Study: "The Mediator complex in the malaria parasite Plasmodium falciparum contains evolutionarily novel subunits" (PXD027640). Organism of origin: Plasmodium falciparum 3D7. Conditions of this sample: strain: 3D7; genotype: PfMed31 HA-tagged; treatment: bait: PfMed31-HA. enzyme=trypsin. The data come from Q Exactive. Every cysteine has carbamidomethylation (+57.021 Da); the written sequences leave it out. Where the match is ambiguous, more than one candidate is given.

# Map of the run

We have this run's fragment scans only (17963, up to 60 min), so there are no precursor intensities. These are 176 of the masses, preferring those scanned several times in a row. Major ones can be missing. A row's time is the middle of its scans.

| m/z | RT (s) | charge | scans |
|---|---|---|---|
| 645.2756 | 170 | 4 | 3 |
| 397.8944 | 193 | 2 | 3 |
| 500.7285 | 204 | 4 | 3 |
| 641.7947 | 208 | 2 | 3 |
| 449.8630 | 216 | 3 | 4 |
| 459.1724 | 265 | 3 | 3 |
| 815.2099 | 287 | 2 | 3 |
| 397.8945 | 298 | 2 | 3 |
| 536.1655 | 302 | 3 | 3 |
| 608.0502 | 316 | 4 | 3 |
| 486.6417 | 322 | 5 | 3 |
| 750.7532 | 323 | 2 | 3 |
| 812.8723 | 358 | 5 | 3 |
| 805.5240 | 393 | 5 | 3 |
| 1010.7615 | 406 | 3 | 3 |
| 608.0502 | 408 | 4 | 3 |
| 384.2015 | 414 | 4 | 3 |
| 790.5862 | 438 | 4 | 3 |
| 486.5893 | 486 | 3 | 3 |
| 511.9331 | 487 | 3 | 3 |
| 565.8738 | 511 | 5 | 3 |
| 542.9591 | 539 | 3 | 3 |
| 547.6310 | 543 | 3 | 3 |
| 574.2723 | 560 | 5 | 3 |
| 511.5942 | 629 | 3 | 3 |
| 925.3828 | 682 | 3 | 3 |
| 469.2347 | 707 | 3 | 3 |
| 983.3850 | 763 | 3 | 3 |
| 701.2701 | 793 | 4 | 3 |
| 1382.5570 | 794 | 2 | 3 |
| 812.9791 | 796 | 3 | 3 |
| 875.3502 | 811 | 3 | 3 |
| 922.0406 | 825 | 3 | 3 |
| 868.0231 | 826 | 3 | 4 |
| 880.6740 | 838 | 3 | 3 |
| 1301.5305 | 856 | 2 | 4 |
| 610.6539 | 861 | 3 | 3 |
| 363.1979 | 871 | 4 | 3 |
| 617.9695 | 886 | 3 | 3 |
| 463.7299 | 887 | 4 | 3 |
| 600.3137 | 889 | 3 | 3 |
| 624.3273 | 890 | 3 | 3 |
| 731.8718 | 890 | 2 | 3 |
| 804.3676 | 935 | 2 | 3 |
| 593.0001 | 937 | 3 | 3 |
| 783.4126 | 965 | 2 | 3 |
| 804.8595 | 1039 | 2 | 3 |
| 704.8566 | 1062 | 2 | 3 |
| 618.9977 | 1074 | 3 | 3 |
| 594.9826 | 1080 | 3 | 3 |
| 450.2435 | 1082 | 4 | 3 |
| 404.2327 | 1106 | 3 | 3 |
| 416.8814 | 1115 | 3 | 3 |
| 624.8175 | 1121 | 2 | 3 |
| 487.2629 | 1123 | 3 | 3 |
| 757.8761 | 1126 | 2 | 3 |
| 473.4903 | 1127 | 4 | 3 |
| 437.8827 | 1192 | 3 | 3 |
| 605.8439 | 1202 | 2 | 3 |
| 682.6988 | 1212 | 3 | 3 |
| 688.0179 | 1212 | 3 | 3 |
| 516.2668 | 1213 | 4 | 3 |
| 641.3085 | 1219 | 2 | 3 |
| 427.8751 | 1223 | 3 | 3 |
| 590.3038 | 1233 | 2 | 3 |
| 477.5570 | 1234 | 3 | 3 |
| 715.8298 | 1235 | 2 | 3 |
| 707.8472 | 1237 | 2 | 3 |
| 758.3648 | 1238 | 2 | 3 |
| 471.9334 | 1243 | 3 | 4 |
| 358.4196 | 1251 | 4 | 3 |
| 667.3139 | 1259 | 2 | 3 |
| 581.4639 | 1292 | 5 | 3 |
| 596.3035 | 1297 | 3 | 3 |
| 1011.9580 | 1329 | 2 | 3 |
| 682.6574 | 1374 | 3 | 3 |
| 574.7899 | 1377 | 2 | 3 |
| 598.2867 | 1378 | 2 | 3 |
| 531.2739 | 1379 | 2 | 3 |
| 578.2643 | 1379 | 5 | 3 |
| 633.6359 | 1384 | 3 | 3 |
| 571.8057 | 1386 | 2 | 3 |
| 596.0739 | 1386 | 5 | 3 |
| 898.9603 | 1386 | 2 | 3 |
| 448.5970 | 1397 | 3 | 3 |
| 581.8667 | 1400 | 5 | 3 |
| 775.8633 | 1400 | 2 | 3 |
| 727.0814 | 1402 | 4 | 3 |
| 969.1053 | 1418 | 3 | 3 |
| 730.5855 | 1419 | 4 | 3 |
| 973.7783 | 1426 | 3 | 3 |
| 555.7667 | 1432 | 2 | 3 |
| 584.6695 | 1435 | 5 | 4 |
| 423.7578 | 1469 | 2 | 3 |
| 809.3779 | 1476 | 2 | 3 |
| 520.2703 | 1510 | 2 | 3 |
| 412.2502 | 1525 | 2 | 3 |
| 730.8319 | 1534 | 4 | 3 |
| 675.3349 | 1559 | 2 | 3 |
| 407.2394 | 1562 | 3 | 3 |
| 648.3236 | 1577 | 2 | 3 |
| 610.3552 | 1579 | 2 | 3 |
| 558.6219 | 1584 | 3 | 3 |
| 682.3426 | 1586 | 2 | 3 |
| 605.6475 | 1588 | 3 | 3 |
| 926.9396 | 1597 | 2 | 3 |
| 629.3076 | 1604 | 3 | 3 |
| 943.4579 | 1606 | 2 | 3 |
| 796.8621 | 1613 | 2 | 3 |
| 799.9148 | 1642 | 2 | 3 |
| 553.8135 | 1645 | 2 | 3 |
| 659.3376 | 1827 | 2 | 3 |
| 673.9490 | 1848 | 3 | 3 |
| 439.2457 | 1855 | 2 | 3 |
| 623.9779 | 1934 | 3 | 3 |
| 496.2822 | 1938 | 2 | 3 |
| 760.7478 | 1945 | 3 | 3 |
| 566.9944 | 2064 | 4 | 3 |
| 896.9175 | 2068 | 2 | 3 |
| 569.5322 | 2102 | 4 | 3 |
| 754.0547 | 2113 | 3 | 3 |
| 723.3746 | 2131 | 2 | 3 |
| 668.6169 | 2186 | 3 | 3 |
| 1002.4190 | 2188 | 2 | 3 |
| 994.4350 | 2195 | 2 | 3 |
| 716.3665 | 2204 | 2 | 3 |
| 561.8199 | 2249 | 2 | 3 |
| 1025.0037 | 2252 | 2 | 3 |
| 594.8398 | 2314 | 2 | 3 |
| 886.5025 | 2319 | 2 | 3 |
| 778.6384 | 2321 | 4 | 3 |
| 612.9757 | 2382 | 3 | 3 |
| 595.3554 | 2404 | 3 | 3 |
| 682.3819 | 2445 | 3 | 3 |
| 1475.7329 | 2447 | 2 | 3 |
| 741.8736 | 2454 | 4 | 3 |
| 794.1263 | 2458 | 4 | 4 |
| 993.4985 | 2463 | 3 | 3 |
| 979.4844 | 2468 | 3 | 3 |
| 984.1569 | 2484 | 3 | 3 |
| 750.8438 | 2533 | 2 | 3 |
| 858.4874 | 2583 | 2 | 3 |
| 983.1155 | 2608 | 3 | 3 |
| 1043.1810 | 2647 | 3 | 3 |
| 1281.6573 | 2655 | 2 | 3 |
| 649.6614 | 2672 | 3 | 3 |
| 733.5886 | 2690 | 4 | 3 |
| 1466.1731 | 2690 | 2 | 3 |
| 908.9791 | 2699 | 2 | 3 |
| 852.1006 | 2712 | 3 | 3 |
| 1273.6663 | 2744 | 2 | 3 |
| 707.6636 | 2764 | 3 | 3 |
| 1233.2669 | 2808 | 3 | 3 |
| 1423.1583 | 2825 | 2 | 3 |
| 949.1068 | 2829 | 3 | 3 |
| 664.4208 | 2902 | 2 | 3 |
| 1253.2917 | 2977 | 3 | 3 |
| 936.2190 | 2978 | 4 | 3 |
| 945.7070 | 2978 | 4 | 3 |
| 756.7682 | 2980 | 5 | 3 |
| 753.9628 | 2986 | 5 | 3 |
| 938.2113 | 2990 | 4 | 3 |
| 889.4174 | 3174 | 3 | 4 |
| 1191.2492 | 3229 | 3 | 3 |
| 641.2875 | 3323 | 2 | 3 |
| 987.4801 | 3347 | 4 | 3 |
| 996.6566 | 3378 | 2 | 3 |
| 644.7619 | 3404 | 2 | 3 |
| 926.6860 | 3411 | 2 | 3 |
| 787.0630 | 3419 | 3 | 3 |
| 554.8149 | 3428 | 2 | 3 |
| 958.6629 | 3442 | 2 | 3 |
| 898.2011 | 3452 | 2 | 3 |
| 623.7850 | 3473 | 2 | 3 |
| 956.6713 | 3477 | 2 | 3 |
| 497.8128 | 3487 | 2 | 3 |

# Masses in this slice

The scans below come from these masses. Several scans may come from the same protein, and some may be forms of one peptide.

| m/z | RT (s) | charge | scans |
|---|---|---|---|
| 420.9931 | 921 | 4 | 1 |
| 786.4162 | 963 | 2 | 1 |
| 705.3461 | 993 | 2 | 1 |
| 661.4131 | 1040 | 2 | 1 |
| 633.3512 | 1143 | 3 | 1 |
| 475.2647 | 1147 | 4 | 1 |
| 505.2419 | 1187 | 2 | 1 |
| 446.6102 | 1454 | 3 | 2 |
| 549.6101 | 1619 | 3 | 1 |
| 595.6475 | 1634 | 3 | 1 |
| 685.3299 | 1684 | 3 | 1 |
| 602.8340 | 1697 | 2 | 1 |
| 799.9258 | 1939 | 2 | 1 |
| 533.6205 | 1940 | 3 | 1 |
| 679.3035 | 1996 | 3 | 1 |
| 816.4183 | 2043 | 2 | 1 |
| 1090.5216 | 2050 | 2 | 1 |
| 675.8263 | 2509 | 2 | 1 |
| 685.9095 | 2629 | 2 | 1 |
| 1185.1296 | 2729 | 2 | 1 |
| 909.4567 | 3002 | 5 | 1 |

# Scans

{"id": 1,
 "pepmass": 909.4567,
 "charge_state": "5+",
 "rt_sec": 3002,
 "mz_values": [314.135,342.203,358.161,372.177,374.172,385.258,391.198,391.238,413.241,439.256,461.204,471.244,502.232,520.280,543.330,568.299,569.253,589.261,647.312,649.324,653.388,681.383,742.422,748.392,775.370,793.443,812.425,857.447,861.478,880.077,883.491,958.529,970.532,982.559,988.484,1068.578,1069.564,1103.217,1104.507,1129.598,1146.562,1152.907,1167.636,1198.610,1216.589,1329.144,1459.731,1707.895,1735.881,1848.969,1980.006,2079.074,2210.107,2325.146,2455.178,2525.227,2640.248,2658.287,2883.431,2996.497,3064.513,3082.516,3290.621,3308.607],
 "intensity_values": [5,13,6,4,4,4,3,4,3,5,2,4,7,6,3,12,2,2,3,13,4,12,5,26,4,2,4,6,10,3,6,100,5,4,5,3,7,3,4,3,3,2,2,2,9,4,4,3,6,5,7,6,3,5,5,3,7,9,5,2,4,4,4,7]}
Best candidate: ILDLANKDVANLSGCHIM[Oxidation]VMDEADKLLSPEFQPIVEELMK with an M+1 precursor, 0.40 or ILDLANKDVANLSGCHIMVM[Oxidation]DEADKLLSPEFQPIVEELMK with an M+1 precursor, 0.40 or ILDLANKDVANLSGCH[Oxidation]IMVMDEADKLLSPEFQPIVEELMK with an M+1 precursor, 0.10
Positional isomers that this scan does not fully resolve.
Assignments for the leading candidate: y3 = 391.24, y4 = 520.28, y5 = 649.32, y6 = 748.39, y7 = 861.48, y8 = 958.53, b3 = 342.20, b8 = 883.49, b9 = 982.56, b11 = 1167.64, b26 = 2883.43, b27 = 2996.50, b31+++ = 1152.91, y9-H2O = 1068.58, y9-NH3 = 1069.56, internal-SPE = 314.14, internal-VEE = 358.16, internal-EEL = 372.18, internal-PEF = 374.17, internal-LDLA = 413.24, internal-PIVE = 439.26, internal-SPEF = 461.20, internal-IVEE = 471.24, internal-PEFQ = 502.23, internal-PIVEE = 568.30, internal-PIVEEL = 681.38

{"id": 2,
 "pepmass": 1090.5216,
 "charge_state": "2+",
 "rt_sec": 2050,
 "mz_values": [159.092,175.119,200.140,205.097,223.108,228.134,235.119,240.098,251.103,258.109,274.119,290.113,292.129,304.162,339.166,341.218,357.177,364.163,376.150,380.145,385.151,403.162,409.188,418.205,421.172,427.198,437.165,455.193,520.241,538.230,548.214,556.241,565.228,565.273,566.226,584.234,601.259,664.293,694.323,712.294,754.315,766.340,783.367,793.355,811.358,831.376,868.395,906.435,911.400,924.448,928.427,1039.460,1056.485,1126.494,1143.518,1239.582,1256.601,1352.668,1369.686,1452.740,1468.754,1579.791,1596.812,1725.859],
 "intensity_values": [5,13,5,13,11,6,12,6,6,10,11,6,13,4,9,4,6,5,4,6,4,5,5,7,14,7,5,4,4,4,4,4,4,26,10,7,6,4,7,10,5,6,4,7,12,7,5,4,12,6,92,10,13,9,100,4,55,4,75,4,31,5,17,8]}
Best candidate: FGSYEQVLISQPHEFNER, 0.99
Assignments: y1 = 175.12, y2 = 304.16, y3 = 418.21, y4 = 565.27, y6 = 831.38, y7 = 928.43, y8 = 1056.49, y9 = 1143.52, y10 = 1256.60, y11 = 1369.69, y12 = 1468.75, y13 = 1596.81, y14 = 1725.86, b2 = 205.10, b3 = 292.13, b4 = 455.19, b5 = 584.23, b6 = 712.29, b7 = 811.36, b8 = 924.45, y7-NH3 = 911.40, y8-NH3 = 1039.46, y9-NH3 = 1126.49, y10-NH3 = 1239.58, y11-NH3 = 1352.67, y13-NH3 = 1579.79, b3-H2O = 274.12, b5-H2O = 566.23, b7-H2O = 793.36, b8-H2O = 906.44, a4 = 427.20, a5 = 556.24, a7 = 783.37, internal-QV-CO = 200.14, internal-SY-CO = 223.11, internal-QV = 228.13, internal-PH = 235.12, internal-EQ-H2O = 240.10, internal-SY = 251.10, internal-EQ = 258.11, internal-EQV-H2O = 339.17, internal-QVL = 341.22, internal-EQV = 357.18, internal-PHE = 364.16, internal-SYE = 380.15, internal-YEQ-H2O = 403.16, internal-YEQ = 421.17, internal-GSYE = 437.17, internal-YEQV = 520.24, internal-PHEFNE = 754.32

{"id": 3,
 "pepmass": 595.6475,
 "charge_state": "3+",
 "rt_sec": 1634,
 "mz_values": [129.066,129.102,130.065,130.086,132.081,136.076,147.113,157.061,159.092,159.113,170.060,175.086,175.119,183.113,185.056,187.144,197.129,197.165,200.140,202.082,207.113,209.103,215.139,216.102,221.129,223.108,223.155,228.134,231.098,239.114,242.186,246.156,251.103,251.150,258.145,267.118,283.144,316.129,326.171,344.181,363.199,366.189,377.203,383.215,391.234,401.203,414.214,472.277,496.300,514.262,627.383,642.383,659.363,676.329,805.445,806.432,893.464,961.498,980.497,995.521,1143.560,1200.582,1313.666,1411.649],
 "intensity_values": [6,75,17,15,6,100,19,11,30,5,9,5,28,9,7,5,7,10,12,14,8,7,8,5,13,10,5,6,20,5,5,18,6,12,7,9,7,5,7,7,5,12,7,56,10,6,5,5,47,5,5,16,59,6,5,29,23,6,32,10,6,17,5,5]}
Best candidate: KITELGYSSFYIHAR, 0.99
Assignments: y1 = 175.12, y2 = 246.16, y3 = 383.22, y4 = 496.30, y5 = 659.36, y6 = 806.43, y7 = 893.46, y8 = 980.50, y9 = 1143.56, y10 = 1200.58, y11 = 1313.67, b2 = 242.19, b4 = 472.28, b6 = 642.38, b7 = 805.45, y3-NH3 = 366.19, b9-H2O = 961.50, internal-IT-CO = 187.14, internal-IT-H2O = 197.13, internal-HA = 209.10, internal-IT = 215.14, internal-YS-CO = 223.11, internal-IH-CO = 223.16, internal-TE = 231.10, internal-YS = 251.10, internal-IH = 251.15, internal-ITE-H2O = 326.17, internal-ITE = 344.18, internal-TELG = 401.20, internal-YIH = 414.21, immonium Y = 136.08

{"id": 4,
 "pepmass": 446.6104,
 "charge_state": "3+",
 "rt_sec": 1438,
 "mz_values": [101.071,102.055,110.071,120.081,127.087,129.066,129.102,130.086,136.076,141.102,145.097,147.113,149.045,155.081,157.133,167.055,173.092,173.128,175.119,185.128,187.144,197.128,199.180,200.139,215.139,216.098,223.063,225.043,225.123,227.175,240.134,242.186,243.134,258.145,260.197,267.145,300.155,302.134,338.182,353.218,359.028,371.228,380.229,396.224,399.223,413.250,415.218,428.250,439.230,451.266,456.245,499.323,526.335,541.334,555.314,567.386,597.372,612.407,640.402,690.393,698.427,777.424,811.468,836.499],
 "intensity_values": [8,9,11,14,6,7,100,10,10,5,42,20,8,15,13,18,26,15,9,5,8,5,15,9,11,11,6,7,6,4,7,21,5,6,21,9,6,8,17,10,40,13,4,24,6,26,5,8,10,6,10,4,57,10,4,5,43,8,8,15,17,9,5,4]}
Best candidate: LKELGVTAIH[Oxidation]IK, 0.90
Assignments: y1 = 147.11, y2 = 260.20, y3 = 413.25, y4 = 526.34, y5 = 597.37, b2 = 242.19, b3 = 371.23, b5 = 541.33, b6 = 640.40, y1-H2O = 129.10, y1-NH3 = 130.09, y3-NH3 = 396.22, y8-H2O = 836.50, b3-H2O = 353.22, a6 = 612.41, internal-GVT-H2O = 240.13, internal-GVT = 258.15, internal-ELG = 300.16, internal-AIH[Oxidation] = 338.18, internal-IH[Oxidation]I = 380.23, internal-ELGV = 399.22, internal-KELG = 428.25, internal-TAIH[Oxidation] = 439.23, internal-AIH[Oxidation]I = 451.27, immonium E = 102.06, immonium H = 110.07

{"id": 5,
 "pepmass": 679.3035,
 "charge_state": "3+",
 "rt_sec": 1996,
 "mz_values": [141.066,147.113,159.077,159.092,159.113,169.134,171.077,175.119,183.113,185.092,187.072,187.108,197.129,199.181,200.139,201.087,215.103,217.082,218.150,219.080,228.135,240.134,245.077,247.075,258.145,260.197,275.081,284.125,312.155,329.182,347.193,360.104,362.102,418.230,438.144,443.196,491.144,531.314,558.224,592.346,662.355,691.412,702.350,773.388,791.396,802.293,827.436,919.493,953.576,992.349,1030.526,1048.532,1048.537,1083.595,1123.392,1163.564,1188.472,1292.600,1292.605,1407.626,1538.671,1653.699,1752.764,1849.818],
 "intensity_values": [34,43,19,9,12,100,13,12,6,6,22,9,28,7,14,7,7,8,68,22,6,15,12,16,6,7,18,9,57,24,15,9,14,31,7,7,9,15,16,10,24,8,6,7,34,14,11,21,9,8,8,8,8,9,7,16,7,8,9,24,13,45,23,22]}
Best candidate: ADPVDMDEDEKEMLAEAK, 0.90
Assignments: y1 = 147.11, y2 = 218.15, y3 = 347.19, y4 = 418.23, y5 = 531.31, y6 = 662.36, y7 = 791.40, y8 = 919.49, y9 = 1048.53, y10 = 1163.56, y11 = 1292.61, y12 = 1407.63, y13 = 1538.67, y14 = 1653.70, y15 = 1752.76, y16 = 1849.82, b2 = 187.07, b3 = 284.13, y2-H2O = 200.14, y3-H2O = 329.18, y7-H2O = 773.39, y9-H2O = 1030.53, a2 = 159.08, internal-PV-CO = 169.13, internal-VD-CO = 187.11, internal-PV = 197.13, internal-AE = 201.09, internal-VD = 215.10, internal-DE-CO = 217.08, internal-DM-CO = 219.08, internal-EK-H2O = 240.13, internal-DE = 245.08, internal-DM = 247.08, internal-EK = 258.15, internal-DPV = 312.16, internal-DED = 360.10, internal-DMD = 362.10, internal-PVDM = 443.20, internal-DMDE = 491.14, internal-PVDMD = 558.22

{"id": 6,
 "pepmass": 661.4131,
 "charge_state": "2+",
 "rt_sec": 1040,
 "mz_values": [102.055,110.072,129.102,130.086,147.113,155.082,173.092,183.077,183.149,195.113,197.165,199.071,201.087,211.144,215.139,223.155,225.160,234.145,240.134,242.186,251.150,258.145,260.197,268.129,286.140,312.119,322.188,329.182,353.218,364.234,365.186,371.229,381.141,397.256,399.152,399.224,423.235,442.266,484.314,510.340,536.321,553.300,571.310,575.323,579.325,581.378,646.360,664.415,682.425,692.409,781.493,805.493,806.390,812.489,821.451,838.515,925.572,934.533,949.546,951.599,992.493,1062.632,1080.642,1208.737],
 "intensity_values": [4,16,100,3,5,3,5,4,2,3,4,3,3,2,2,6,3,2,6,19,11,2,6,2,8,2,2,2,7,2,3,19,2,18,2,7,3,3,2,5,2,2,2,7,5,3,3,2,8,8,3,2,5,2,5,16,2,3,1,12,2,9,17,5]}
Relative to scan 4, the neutral mass is about 16.00 Da lighter. Recurring here: scan 4's b2, b3, y1 and y2. Shifted by that mass: scan 4's y3 to 397.26, y4 to 510.34, y5 to 581.38.
Best candidate: LKELGVTAIHIK, 0.99
Assignments: y1 = 147.11, y2 = 260.20, y3 = 397.26, y4 = 510.34, y5 = 581.38, y6 = 682.43, y7 = 781.49, y8 = 838.52, y9 = 951.60, y10 = 1080.64, y11 = 1208.74, b2 = 242.19, b3 = 371.23, b4 = 484.31, b8 = 812.49, b9 = 925.57, b10 = 1062.63, y1-H2O = 129.10, y1-NH3 = 130.09, y6-H2O = 664.42, b2-NH3 = 225.16, b3-H2O = 353.22, internal-TA-H2O = 155.08, internal-TA = 173.09, internal-IH-CO = 223.16, internal-KE-H2O = 240.13, internal-IH = 251.15, internal-KE = 258.15, internal-AIH = 322.19, internal-GVTA = 329.18, internal-IHI = 364.23, internal-ELGV = 399.22, internal-TAIH = 423.24, immonium E = 102.06, immonium H = 110.07

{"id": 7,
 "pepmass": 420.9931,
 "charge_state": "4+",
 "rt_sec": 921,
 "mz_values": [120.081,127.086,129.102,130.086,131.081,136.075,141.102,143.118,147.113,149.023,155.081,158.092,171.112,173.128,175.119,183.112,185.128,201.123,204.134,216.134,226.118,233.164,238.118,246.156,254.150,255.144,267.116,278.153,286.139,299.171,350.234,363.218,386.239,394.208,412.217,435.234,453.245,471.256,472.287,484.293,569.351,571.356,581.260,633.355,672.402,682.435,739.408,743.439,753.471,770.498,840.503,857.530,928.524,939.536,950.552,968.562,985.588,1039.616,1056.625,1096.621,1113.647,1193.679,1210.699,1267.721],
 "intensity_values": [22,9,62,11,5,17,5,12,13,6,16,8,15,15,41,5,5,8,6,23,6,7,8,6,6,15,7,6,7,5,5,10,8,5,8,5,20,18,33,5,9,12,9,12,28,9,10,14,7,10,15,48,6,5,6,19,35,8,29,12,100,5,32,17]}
Best candidate: SKTPGPGAQSALRALAR, 0.98
Assignments: y1 = 175.12, y2 = 246.16, y6++ = 350.23, y7 = 770.50, y8 = 857.53, y9 = 985.59, y10 = 1056.63, y11 = 1113.65, y12 = 1210.70, y13 = 1267.72, b2 = 216.13, b5 = 471.26, y1-NH3 = 158.09, y5-NH3 = 569.35, y6-NH3 = 682.44, y7-NH3 = 753.47, y8-NH3 = 840.50, y9-NH3 = 968.56, y9-H2O++ = 484.29, y11-NH3 = 1096.62, y12-NH3 = 1193.68, b3-H2O = 299.17, b5-H2O = 453.25, internal-PG-CO = 127.09, internal-PG = 155.08, internal-AL = 185.13, internal-PGA = 226.12

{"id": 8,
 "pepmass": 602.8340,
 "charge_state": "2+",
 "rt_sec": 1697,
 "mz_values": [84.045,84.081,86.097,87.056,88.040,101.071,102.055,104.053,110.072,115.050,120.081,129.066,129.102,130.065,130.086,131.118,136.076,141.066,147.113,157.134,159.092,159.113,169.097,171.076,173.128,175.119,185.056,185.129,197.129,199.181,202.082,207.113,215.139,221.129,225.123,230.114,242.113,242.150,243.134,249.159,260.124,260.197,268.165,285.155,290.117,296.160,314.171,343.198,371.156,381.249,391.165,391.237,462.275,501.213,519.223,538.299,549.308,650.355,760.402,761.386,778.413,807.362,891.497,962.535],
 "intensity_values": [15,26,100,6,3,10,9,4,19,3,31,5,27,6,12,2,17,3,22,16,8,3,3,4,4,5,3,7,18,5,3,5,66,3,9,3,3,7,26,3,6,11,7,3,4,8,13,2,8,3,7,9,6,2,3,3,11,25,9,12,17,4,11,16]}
Best candidate: ELALQTSAMIK, 0.99
Assignments: y1 = 147.11, y2 = 260.20, y3 = 391.24, y4 = 462.28, y5 = 549.31, y6 = 650.36, y7 = 778.41, y8 = 891.50, y9 = 962.54, b2 = 243.13, b3 = 314.17, y1-H2O = 129.10, y1-NH3 = 130.09, y7-H2O = 760.40, y7-NH3 = 761.39, b2-H2O = 225.12, b3-H2O = 296.16, a1 = 102.06, a2 = 215.14, internal-LA-CO = 157.13, internal-LA = 185.13, internal-QT = 230.11, internal-TSA-H2O = 242.11, internal-LQ = 242.15, internal-TSA = 260.12, internal-SAM = 290.12, internal-LQT = 343.20, internal-TSAM = 391.17, immonium E-H2O = 84.05, immonium K-NH3 = 84.08, immonium L/I = 86.10, immonium Q = 101.07, immonium M = 104.05

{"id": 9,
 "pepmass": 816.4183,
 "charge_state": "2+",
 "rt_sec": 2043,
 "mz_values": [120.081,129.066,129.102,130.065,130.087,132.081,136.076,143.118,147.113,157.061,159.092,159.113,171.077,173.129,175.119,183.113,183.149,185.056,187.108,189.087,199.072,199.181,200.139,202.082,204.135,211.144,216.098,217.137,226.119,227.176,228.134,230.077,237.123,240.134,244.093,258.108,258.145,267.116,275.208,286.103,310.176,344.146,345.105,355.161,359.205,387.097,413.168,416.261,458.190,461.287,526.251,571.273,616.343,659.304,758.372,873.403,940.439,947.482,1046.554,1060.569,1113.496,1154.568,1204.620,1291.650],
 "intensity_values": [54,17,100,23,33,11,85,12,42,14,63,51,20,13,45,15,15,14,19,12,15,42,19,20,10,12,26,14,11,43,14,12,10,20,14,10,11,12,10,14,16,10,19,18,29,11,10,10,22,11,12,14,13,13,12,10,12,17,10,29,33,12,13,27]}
Best candidate: IDDNIILDEEWKK with an M+1 precursor, 0.99
Assignments: y1 = 147.11, y2 = 275.21, y3 = 461.29, y7 = 947.48, y8 = 1060.57, b3 = 344.15, b4 = 458.19, b5 = 571.27, y1-H2O = 129.10, y1-NH3 = 130.09, immonium W = 159.09

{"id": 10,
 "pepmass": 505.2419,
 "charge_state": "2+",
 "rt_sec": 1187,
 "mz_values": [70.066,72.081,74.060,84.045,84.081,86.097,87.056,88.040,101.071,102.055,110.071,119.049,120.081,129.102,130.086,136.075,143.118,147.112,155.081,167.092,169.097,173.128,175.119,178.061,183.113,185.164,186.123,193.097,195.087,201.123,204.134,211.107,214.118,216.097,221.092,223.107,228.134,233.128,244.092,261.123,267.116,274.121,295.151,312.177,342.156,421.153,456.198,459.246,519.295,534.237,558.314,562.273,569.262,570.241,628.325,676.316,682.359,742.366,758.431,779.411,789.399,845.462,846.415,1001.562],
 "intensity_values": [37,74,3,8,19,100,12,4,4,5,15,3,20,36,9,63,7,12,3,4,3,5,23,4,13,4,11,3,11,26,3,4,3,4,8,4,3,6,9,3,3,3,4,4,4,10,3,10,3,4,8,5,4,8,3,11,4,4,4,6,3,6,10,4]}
Best candidate: YGLNNWSR, 0.90
Assignments: y1 = 175.12, y5 = 676.32, y6 = 789.40, y7 = 846.42, b2 = 221.09, a2 = 193.10, immonium L/I = 86.10, immonium N = 87.06, immonium Y = 136.08

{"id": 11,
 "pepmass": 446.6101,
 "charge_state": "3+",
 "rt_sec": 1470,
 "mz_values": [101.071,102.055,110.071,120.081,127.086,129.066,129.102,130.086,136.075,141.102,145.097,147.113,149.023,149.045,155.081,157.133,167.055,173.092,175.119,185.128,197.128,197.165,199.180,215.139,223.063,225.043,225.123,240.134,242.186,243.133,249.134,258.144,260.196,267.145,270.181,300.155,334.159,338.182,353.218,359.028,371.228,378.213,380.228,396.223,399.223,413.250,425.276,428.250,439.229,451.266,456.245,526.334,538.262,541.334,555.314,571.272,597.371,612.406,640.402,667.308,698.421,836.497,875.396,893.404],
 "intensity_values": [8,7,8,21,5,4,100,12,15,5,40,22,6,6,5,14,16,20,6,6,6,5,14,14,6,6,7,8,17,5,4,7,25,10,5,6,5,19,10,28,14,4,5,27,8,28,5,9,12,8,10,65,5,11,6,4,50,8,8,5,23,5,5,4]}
The same precursor as scan 4. The peaks in common include scan 4's b3, b5, b6, y1, y2, y3, y4 and y5.
Best candidate: LKELGVTAIH[Oxidation]IK, 0.90
Assignments: y1 = 147.11, y2 = 260.20, y3 = 413.25, y4 = 526.33, y5 = 597.37, y6 = 698.42, b2 = 242.19, b3 = 371.23, b5 = 541.33, b6 = 640.40, y1-H2O = 129.10, y1-NH3 = 130.09, y3-NH3 = 396.22, y8-H2O = 836.50, b3-H2O = 353.22, a6 = 612.41, internal-GVT-H2O = 240.13, internal-GVT = 258.14, internal-LGV = 270.18, internal-ELG = 300.16, internal-AIH[Oxidation] = 338.18, internal-IH[Oxidation]I = 380.23, internal-ELGV = 399.22, internal-KELG = 428.25, internal-TAIH[Oxidation] = 439.23, internal-AIH[Oxidation]I = 451.27, immonium E = 102.06, immonium H = 110.07

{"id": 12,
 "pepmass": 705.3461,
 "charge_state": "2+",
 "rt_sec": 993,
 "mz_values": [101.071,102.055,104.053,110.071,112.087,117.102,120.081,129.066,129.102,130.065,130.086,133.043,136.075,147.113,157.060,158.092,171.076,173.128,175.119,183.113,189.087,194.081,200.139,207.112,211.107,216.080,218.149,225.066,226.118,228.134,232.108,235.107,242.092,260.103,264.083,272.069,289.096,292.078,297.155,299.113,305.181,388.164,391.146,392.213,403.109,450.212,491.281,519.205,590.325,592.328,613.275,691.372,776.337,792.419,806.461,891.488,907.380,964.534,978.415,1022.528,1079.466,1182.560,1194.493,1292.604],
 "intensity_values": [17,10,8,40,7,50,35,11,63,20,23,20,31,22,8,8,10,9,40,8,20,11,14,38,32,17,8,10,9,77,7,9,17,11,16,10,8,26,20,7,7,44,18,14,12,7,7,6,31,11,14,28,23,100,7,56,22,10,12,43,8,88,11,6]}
Best candidate: VQCMVTTGGTSLR, 0.99
Assignments: y1 = 175.12, y6 = 590.33, y7 = 691.37, y8 = 792.42, y9 = 891.49, y10 = 1022.53, y11 = 1182.56, b2 = 228.13, b3 = 388.16, b4 = 519.21, y1-NH3 = 158.09, y12-H2O = 1292.60, b2-NH3 = 211.11, a2 = 200.14, internal-TS-H2O = 171.08, internal-TS = 189.09, internal-CM-CO = 264.08, internal-QC = 289.10, internal-CM = 292.08, internal-CMV = 391.15, immonium Q = 101.07, immonium M = 104.05, immonium R-NH3 = 112.09, immonium C(cam) = 133.04

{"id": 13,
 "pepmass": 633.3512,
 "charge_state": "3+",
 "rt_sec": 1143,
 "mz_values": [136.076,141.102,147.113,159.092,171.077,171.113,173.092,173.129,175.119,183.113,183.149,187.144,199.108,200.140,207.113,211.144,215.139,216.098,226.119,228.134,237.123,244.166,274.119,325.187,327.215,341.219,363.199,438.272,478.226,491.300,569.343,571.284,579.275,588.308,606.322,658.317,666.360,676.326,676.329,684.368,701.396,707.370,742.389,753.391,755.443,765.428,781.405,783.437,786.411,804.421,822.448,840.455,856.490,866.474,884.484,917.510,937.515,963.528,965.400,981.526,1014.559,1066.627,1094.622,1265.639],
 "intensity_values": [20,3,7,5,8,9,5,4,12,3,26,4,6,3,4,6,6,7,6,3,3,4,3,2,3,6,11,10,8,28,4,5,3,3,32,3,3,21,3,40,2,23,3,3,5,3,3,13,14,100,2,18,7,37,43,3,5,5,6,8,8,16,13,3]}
Best candidate: IGRIEDVTPIPTDSTRK, 0.99
Assignments: y1 = 147.11, y5 = 606.32, y6 = 707.37, y7 = 804.42, y8 = 917.51, y9 = 1014.56, y14++ = 786.41, b2 = 171.11, b3 = 327.22, b5 = 569.34, b6 = 684.37, b7 = 783.44, b8 = 884.48, b10 = 1094.62, y5-H2O = 588.31, b6-H2O = 666.36, b7-H2O = 765.43, b8-H2O = 866.47, b9-H2O = 963.53, a7 = 755.44, a8 = 856.49, a10 = 1066.63, internal-PI-CO = 183.15, internal-TP = 199.11, internal-PI = 211.14, internal-PTDSTR = 658.32

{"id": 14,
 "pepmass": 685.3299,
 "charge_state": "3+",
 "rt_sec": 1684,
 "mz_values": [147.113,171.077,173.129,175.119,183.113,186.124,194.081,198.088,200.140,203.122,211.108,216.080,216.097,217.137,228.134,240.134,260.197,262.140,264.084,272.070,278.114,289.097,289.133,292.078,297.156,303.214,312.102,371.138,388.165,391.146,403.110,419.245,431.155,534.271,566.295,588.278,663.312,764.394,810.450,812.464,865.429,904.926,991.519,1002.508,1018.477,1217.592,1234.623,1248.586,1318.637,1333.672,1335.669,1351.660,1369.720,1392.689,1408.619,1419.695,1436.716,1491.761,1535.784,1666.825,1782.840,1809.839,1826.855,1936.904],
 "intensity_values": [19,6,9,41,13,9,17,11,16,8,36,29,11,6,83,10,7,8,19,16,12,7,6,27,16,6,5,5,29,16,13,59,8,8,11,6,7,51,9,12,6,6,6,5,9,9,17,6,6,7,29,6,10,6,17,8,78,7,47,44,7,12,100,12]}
Compared with scan 12, this peptide measures about 644.29 Da heavier. Recurring here: scan 12's b2, b3 and y1. Shifted by that mass: that scan's y6 to 1234.62 (y11 here), y7 to 1335.67 (y12 here), y8 to 1436.72 (y13 here), y9 to 1535.78 (y14 here), y10 to 1666.83 (y15 here).
Best candidate: VQCMVTTGGTSLREDIMR, 0.99
Assignments: y1 = 175.12, y3 = 419.25, y4 = 534.27, y5 = 663.31, y11 = 1234.62, y12 = 1335.67, y13 = 1436.72, y14 = 1535.78, y15 = 1666.83, y16 = 1826.86, b2 = 228.13, b3 = 388.17, y2-NH3 = 289.13, y8-NH3 = 1002.51, y11-NH3 = 1217.59, y12-NH3 = 1318.64, y13-NH3 = 1419.70, y16-NH3 = 1809.84, y16-H2O++ = 904.93, y17-H2O = 1936.90, b2-NH3 = 211.11, b3-NH3 = 371.14, a2 = 200.14, internal-TGG-H2O = 198.09, internal-TGG = 216.10, internal-CM-CO = 264.08, internal-QC = 289.10, internal-CM = 292.08, internal-CMV = 391.15

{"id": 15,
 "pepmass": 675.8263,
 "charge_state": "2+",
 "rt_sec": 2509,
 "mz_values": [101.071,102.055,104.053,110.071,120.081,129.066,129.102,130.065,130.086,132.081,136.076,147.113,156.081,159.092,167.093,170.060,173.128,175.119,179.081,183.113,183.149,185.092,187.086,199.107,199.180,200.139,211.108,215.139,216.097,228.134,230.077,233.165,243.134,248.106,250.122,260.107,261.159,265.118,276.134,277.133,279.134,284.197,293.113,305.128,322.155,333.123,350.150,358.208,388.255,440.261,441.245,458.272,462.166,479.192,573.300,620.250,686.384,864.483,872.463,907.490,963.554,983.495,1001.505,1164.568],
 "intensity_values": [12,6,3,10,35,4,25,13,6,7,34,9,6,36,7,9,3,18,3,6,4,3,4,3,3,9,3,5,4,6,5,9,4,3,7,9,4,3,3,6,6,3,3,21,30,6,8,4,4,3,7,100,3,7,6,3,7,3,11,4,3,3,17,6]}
Best candidate: WYEWLDPSVR, 0.99
Assignments: y1 = 175.12, y4 = 458.27, y5 = 573.30, y6 = 686.38, y7 = 872.46, y8 = 1001.51, y9 = 1164.57, b2 = 350.15, b3 = 479.19, y4-H2O = 440.26, y4-NH3 = 441.25, y8-H2O = 983.50, a2 = 322.16, internal-PS = 185.09, internal-YE-CO = 265.12, internal-YE = 293.11, immonium E = 102.06, immonium Y = 136.08, immonium W = 159.09

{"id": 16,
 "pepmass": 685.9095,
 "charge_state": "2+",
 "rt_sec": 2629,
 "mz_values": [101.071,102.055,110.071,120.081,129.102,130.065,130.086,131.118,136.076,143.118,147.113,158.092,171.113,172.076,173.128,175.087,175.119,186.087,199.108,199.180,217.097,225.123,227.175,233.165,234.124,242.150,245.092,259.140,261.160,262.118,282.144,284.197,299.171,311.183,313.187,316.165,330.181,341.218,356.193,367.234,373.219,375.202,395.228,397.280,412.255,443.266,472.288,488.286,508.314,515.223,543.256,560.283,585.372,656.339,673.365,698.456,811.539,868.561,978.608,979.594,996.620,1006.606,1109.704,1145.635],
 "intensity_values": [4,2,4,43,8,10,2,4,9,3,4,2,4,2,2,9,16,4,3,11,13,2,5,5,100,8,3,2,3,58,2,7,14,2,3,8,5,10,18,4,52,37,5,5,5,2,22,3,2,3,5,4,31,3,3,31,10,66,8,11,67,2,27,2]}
Best candidate: NFIQGLILVPTR, 0.99
Assignments: y1 = 175.12, y3 = 373.22, y4 = 472.29, y5 = 585.37, y6 = 698.46, y7 = 811.54, y8 = 868.56, y9 = 996.62, y10 = 1109.70, b2 = 262.12, b3 = 375.20, b5 = 560.28, b6 = 673.37, y1-NH3 = 158.09, y2-NH3 = 259.14, y3-NH3 = 356.19, y6-NH3++ = 341.22, y9-H2O = 978.61, y9-NH3 = 979.59, b2-NH3 = 245.09, b5-NH3 = 543.26, b6-NH3 = 656.34, a2 = 234.12, internal-GL-CO = 143.12, internal-GL = 171.11, internal-QG = 186.09, internal-PT = 199.11, internal-LI-CO = 199.18, internal-LI = 227.18, internal-FI-CO = 233.17, internal-IQ = 242.15, internal-FI = 261.16, internal-GLI = 284.20, internal-IQG = 299.17, internal-GLIL = 397.28, internal-IQGL = 412.26, immonium Q = 101.07, immonium F = 120.08

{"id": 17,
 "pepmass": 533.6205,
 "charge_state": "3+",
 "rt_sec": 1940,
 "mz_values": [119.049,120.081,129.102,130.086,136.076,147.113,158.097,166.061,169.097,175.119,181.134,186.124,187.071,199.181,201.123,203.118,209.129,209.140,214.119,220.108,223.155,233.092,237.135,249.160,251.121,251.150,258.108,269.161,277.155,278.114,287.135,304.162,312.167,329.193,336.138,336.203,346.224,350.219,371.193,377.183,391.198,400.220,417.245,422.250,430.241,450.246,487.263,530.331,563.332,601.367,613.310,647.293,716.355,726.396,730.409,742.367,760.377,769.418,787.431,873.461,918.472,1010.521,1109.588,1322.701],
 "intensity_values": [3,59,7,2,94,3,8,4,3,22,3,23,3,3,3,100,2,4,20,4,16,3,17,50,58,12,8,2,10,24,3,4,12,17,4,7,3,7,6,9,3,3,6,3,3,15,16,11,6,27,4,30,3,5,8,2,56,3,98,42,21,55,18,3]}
Best candidate: LYNVVHILCGTPGR, 0.99
Assignments: y1 = 175.12, y3 = 329.19, y4 = 430.24, y5 = 487.26, y6 = 647.29, y7 = 760.38, y8 = 873.46, y9 = 1010.52, y10 = 1109.59, y12 = 1322.70, b2 = 277.16, b3 = 391.20, b6 = 726.40, y3-NH3 = 312.17, y7-H2O = 742.37, a2 = 249.16, internal-NV-CO = 186.12, internal-VH-CO = 209.14, internal-NV = 214.12, internal-HI-CO = 223.16, internal-VH = 237.14, internal-HI = 251.15, internal-YN = 278.11, internal-VVH = 336.20, internal-VHI = 350.22, internal-YNV = 377.18, internal-NVVH = 450.25, immonium Y = 136.08

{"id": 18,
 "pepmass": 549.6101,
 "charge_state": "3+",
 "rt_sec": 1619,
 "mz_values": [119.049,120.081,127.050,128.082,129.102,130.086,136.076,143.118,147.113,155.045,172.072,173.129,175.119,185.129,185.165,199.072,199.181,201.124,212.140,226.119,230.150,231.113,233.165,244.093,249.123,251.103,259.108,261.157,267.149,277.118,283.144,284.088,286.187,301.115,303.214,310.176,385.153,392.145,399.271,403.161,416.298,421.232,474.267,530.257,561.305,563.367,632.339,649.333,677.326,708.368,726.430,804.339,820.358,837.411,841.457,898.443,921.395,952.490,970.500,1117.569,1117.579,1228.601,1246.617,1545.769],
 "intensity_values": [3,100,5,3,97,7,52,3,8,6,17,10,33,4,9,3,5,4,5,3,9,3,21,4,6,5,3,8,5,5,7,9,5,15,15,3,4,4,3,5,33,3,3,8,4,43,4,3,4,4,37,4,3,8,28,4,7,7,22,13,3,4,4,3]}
Best candidate: TKGNEFEDYFLKR, 0.99
Assignments: y1 = 175.12, y2 = 303.21, y3 = 416.30, y4 = 563.37, y5 = 726.43, y6 = 841.46, y6++ = 421.23, y7 = 970.50, y8 = 1117.57, y9 = 1246.62, y12 = 1545.77, b2 = 230.15, b5 = 530.26, b6 = 677.33, b8 = 921.40, y2-NH3 = 286.19, y3-NH3 = 399.27, y7-H2O = 952.49, y9-H2O = 1228.60, b2-H2O = 212.14, a6 = 649.33, internal-GN = 172.07, internal-NE = 244.09, internal-EF-CO = 249.12, internal-EF-H2O = 259.11, internal-EF = 277.12, internal-GNE = 301.12, internal-FED = 392.15, immonium F = 120.08, immonium Y = 136.08

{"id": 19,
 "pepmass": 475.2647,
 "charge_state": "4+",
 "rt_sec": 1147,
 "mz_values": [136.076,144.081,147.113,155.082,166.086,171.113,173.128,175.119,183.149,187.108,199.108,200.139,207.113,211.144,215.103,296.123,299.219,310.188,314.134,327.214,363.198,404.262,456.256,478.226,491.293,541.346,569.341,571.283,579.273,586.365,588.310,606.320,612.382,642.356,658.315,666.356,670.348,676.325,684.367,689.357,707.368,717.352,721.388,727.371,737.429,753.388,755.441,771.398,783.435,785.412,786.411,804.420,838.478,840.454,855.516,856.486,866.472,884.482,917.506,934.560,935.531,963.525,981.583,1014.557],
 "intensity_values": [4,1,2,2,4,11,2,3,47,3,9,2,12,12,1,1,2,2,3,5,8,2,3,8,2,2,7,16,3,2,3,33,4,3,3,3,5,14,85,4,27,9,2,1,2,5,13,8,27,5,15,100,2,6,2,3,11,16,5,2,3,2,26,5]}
Same neutral mass as scan 13, in a different charge state and at about the same time. The peaks in common include that scan's b8, y1, y5, y6, y7, y8, y9 and y14++.
Best candidate: IGRIEDVTPIPTDSTRK, 0.99
Assignments: y1 = 147.11, y3 = 404.26, y4 = 491.29, y5 = 606.32, y6 = 707.37, y7 = 804.42, y8 = 917.51, y9 = 1014.56, y14++ = 786.41, b2 = 171.11, b3 = 327.21, b5 = 569.34, b6 = 684.37, b7 = 783.44, b8 = 884.48, y5-H2O = 588.31, y6-H2O = 689.36, b3-NH3 = 310.19, b6-H2O = 666.36, b8-H2O = 866.47, b9-H2O = 963.53, a3 = 299.22, a5 = 541.35, a7 = 755.44, a8 = 856.49, internal-PI-CO = 183.15, internal-DV-CO = 187.11, internal-TP = 199.11, internal-PI = 211.14, internal-DV = 215.10, internal-PTD-H2O = 296.12, internal-PTD = 314.13, internal-GRIE = 456.26, internal-PTDSTR = 658.32

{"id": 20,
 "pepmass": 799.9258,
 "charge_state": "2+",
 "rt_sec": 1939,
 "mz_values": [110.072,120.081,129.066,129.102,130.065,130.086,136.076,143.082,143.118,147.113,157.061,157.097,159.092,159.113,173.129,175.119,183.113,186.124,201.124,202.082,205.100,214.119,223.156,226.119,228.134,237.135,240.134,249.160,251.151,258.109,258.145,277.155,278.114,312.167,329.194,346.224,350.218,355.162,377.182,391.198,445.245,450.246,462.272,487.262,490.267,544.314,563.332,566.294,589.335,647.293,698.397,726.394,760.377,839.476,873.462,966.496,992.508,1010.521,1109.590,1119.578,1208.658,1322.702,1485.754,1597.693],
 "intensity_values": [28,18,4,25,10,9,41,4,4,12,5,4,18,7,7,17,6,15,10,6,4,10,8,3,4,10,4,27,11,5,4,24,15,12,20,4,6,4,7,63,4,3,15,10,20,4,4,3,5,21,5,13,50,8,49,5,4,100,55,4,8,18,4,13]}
The same neutral mass as scan 17, at another charge and at about the same time. Recurring here: that scan's y3, y5, y6, y7, y8, y9, y10 and y12.
Best candidate: LYNVVHILCGTPGR, 0.99
Assignments: y1 = 175.12, y3 = 329.19, y5 = 487.26, y6 = 647.29, y7 = 760.38, y8 = 873.46, y9 = 1010.52, y10 = 1109.59, y11 = 1208.66, y12 = 1322.70, y13 = 1485.75, b2 = 277.16, b3 = 391.20, b4 = 490.27, b5 = 589.34, b6 = 726.39, b7 = 839.48, y3-NH3 = 312.17, y9-H2O = 992.51, a2 = 249.16, a4 = 462.27, a6 = 698.40, internal-NV-CO = 186.12, internal-NV = 214.12, internal-HI-CO = 223.16, internal-VH = 237.14, internal-HI = 251.15, internal-YN = 278.11, internal-VHI = 350.22, internal-YNV = 377.18, internal-NVVH = 450.25, immonium H = 110.07, immonium Y = 136.08

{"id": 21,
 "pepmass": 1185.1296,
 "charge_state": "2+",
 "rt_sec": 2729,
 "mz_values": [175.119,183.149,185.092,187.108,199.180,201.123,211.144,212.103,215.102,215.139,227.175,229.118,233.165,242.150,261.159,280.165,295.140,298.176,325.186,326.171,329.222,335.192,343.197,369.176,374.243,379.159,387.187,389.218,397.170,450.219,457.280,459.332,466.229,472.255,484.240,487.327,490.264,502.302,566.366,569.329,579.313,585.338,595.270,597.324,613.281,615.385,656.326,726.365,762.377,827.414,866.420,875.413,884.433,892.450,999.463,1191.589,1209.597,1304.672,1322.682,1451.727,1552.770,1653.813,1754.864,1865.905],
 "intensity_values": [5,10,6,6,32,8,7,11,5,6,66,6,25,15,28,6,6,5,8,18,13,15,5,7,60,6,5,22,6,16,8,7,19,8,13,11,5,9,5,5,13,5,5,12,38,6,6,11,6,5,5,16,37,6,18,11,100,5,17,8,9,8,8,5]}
Best candidate: IIFLQTTTEIPIDGTIYDTSK, 0.99
Assignments: y3 = 335.19, y4 = 450.22, y5 = 613.28, y6 = 726.37, y7 = 827.41, y8 = 884.43, y9 = 999.46, y11 = 1209.60, y12 = 1322.68, y13 = 1451.73, y14 = 1552.77, y15 = 1653.81, y16 = 1754.86, b2 = 227.18, b3 = 374.24, b4 = 487.33, b5 = 615.39, y5-H2O = 595.27, y8-H2O = 866.42, y11-H2O = 1191.59, y12-H2O = 1304.67, y17-NH3 = 1865.91, a2 = 199.18, a4 = 459.33, internal-IP-CO = 183.15, internal-ID-CO = 201.12, internal-IP = 211.14, internal-TI = 215.14, internal-ID = 229.12, internal-IF-CO = 233.17, internal-LQ = 242.15, internal-IF = 261.16, internal-LQT-H2O = 325.19, internal-PID = 326.17, internal-LQT = 343.20, internal-IDGT = 387.19, internal-FLQ = 389.22, internal-PIDGT = 484.24, internal-FLQT = 490.26, internal-IFLQ = 502.30, internal-PIDGTI = 597.32

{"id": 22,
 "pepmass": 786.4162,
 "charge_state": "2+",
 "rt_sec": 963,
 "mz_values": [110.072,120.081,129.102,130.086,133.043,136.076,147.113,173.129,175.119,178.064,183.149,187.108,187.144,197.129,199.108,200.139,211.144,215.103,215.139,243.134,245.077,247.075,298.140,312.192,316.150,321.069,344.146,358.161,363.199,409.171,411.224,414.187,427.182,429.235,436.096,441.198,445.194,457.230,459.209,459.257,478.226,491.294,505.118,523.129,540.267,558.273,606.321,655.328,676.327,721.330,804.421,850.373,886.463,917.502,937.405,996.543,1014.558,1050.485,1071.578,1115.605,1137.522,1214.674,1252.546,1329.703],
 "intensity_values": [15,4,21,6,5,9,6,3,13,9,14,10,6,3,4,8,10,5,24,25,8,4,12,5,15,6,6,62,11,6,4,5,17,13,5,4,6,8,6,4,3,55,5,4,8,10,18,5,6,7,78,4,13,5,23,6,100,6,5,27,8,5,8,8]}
Relative to scan 19, the neutral mass is about 326.21 Da lighter. The peaks in common include scan 19's y1, y4, y5, y7, y8 and y9. Moved by the same mass: scan 19's b5 to 243.13 (b2 here), b6 to 358.16 (b3 here), b7 to 457.23 (b4 here), b8 to 558.27 (b5 here).
Best candidate: IEDVTPIPTDSTRK, 0.99
Assignments: y1 = 147.11, y4 = 491.29, y5 = 606.32, y7 = 804.42, y8 = 917.50, y8++ = 459.26, y9 = 1014.56, y10 = 1115.61, y11 = 1214.67, y12 = 1329.70, b2 = 243.13, b3 = 358.16, b4 = 457.23, b5 = 558.27, b6 = 655.33, y1-H2O = 129.10, y1-NH3 = 130.09, y9-H2O = 996.54, b5-H2O = 540.27, a2 = 215.14, a4 = 429.24, internal-PI-CO = 183.15, internal-DV-CO = 187.11, internal-TP = 199.11, internal-PI = 211.14, internal-DV = 215.10, internal-ED = 245.08, internal-DVT-H2O = 298.14, internal-TPI = 312.19, internal-DVT = 316.15, internal-EDV = 344.15, internal-EDVT = 445.19

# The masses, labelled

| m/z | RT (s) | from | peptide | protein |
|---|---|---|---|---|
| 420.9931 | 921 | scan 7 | SKTPGPGAQSALRALAR | 40S ribosomal protein S11 (A0A5K1K925) |
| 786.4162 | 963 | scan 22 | IEDVTPIPTDSTRK | 40S ribosomal protein S11 (A0A5K1K925) |
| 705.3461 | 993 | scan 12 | VQCMVTTGGTSLR | RNA helicase (O97285) |
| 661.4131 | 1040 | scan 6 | LKELGVTAIHIK | 40S ribosomal protein S11 (A0A5K1K925) |
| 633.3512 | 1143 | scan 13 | IGRIEDVTPIPTDSTRK | 40S ribosomal protein S11 (A0A5K1K925) |
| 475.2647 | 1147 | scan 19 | IGRIEDVTPIPTDSTRK | 40S ribosomal protein S11 (A0A5K1K925) |
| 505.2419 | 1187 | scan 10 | YGLNNWSR | Pre-mRNA-splicing factor CEF1, putative (Q7KQL1) |
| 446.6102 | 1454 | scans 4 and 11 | LKELGVTAIH[Oxidation]IK | 40S ribosomal protein S11 (A0A5K1K925) |
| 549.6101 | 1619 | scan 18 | TKGNEFEDYFLKR | RNA helicase (O97285) |
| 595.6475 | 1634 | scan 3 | KITELGYSSFYIHAR | RNA helicase (O97285) |
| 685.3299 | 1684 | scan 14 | VQCMVTTGGTSLREDIMR | RNA helicase (O97285) |
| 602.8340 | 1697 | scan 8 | ELALQTSAMIK | RNA helicase (O97285) |
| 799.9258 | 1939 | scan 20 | LYNVVHILCGTPGR | RNA helicase (O97285) |
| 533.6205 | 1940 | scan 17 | LYNVVHILCGTPGR | RNA helicase (O97285) |
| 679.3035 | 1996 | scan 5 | ADPVDMDEDEKEMLAEAK | Pre-mRNA-splicing factor CEF1, putative (Q7KQL1) |
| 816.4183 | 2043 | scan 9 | IDDNIILDEEWKK with an M+1 precursor | RNA helicase (O97285) |
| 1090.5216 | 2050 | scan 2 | FGSYEQVLISQPHEFNER | Plasmodium RESA N-terminal domain-containing protein (Q8I206) |
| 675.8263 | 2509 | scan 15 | WYEWLDPSVR | Pre-mRNA-splicing factor CEF1, putative (Q7KQL1) |
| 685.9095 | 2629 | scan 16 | NFIQGLILVPTR | RNA helicase (O97285) |
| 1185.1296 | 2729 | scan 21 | IIFLQTTTEIPIDGTIYDTSK | Plasmodium RESA N-terminal domain-containing protein (Q8I206) |
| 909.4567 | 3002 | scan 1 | ILDLANKDVANLSGCHIM[Oxidation]VMDEADKLLSPEFQPIVEELMK with an M+1 precursor (site uncertain) | RNA helicase (O97285) |

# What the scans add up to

- Scans 1, 3, 8, 9, 12, 14, 16, 17, 18 and 20: 9 peptides of RNA helicase (PF3D7_0320800, O97285). These scans cover residues 26-38, 57-69, 127-149, 157-228 and 316-330 of its 433 residues.
- Scans 2 and 21: 2 peptides of Plasmodium RESA N-terminal domain-containing protein (PF3D7_0402000, Q8I206). These scans cover residues 222-239 and 288-308 of its 428 residues.
- Scans 4, 6, 7, 11, 13, 19 and 22: 4 peptides of 40S ribosomal protein S11 (PF3D7_0516200, A0A5K1K925). These scans cover residues 85-96, 105-121 and 126-142 of its 151 residues.
- Scans 5, 10 and 15: 3 peptides of Pre-mRNA-splicing factor CEF1, putative (PF3D7_1033600, Q7KQL1). These scans cover residues 25-32, 49-58 and 136-153 of its 915 residues.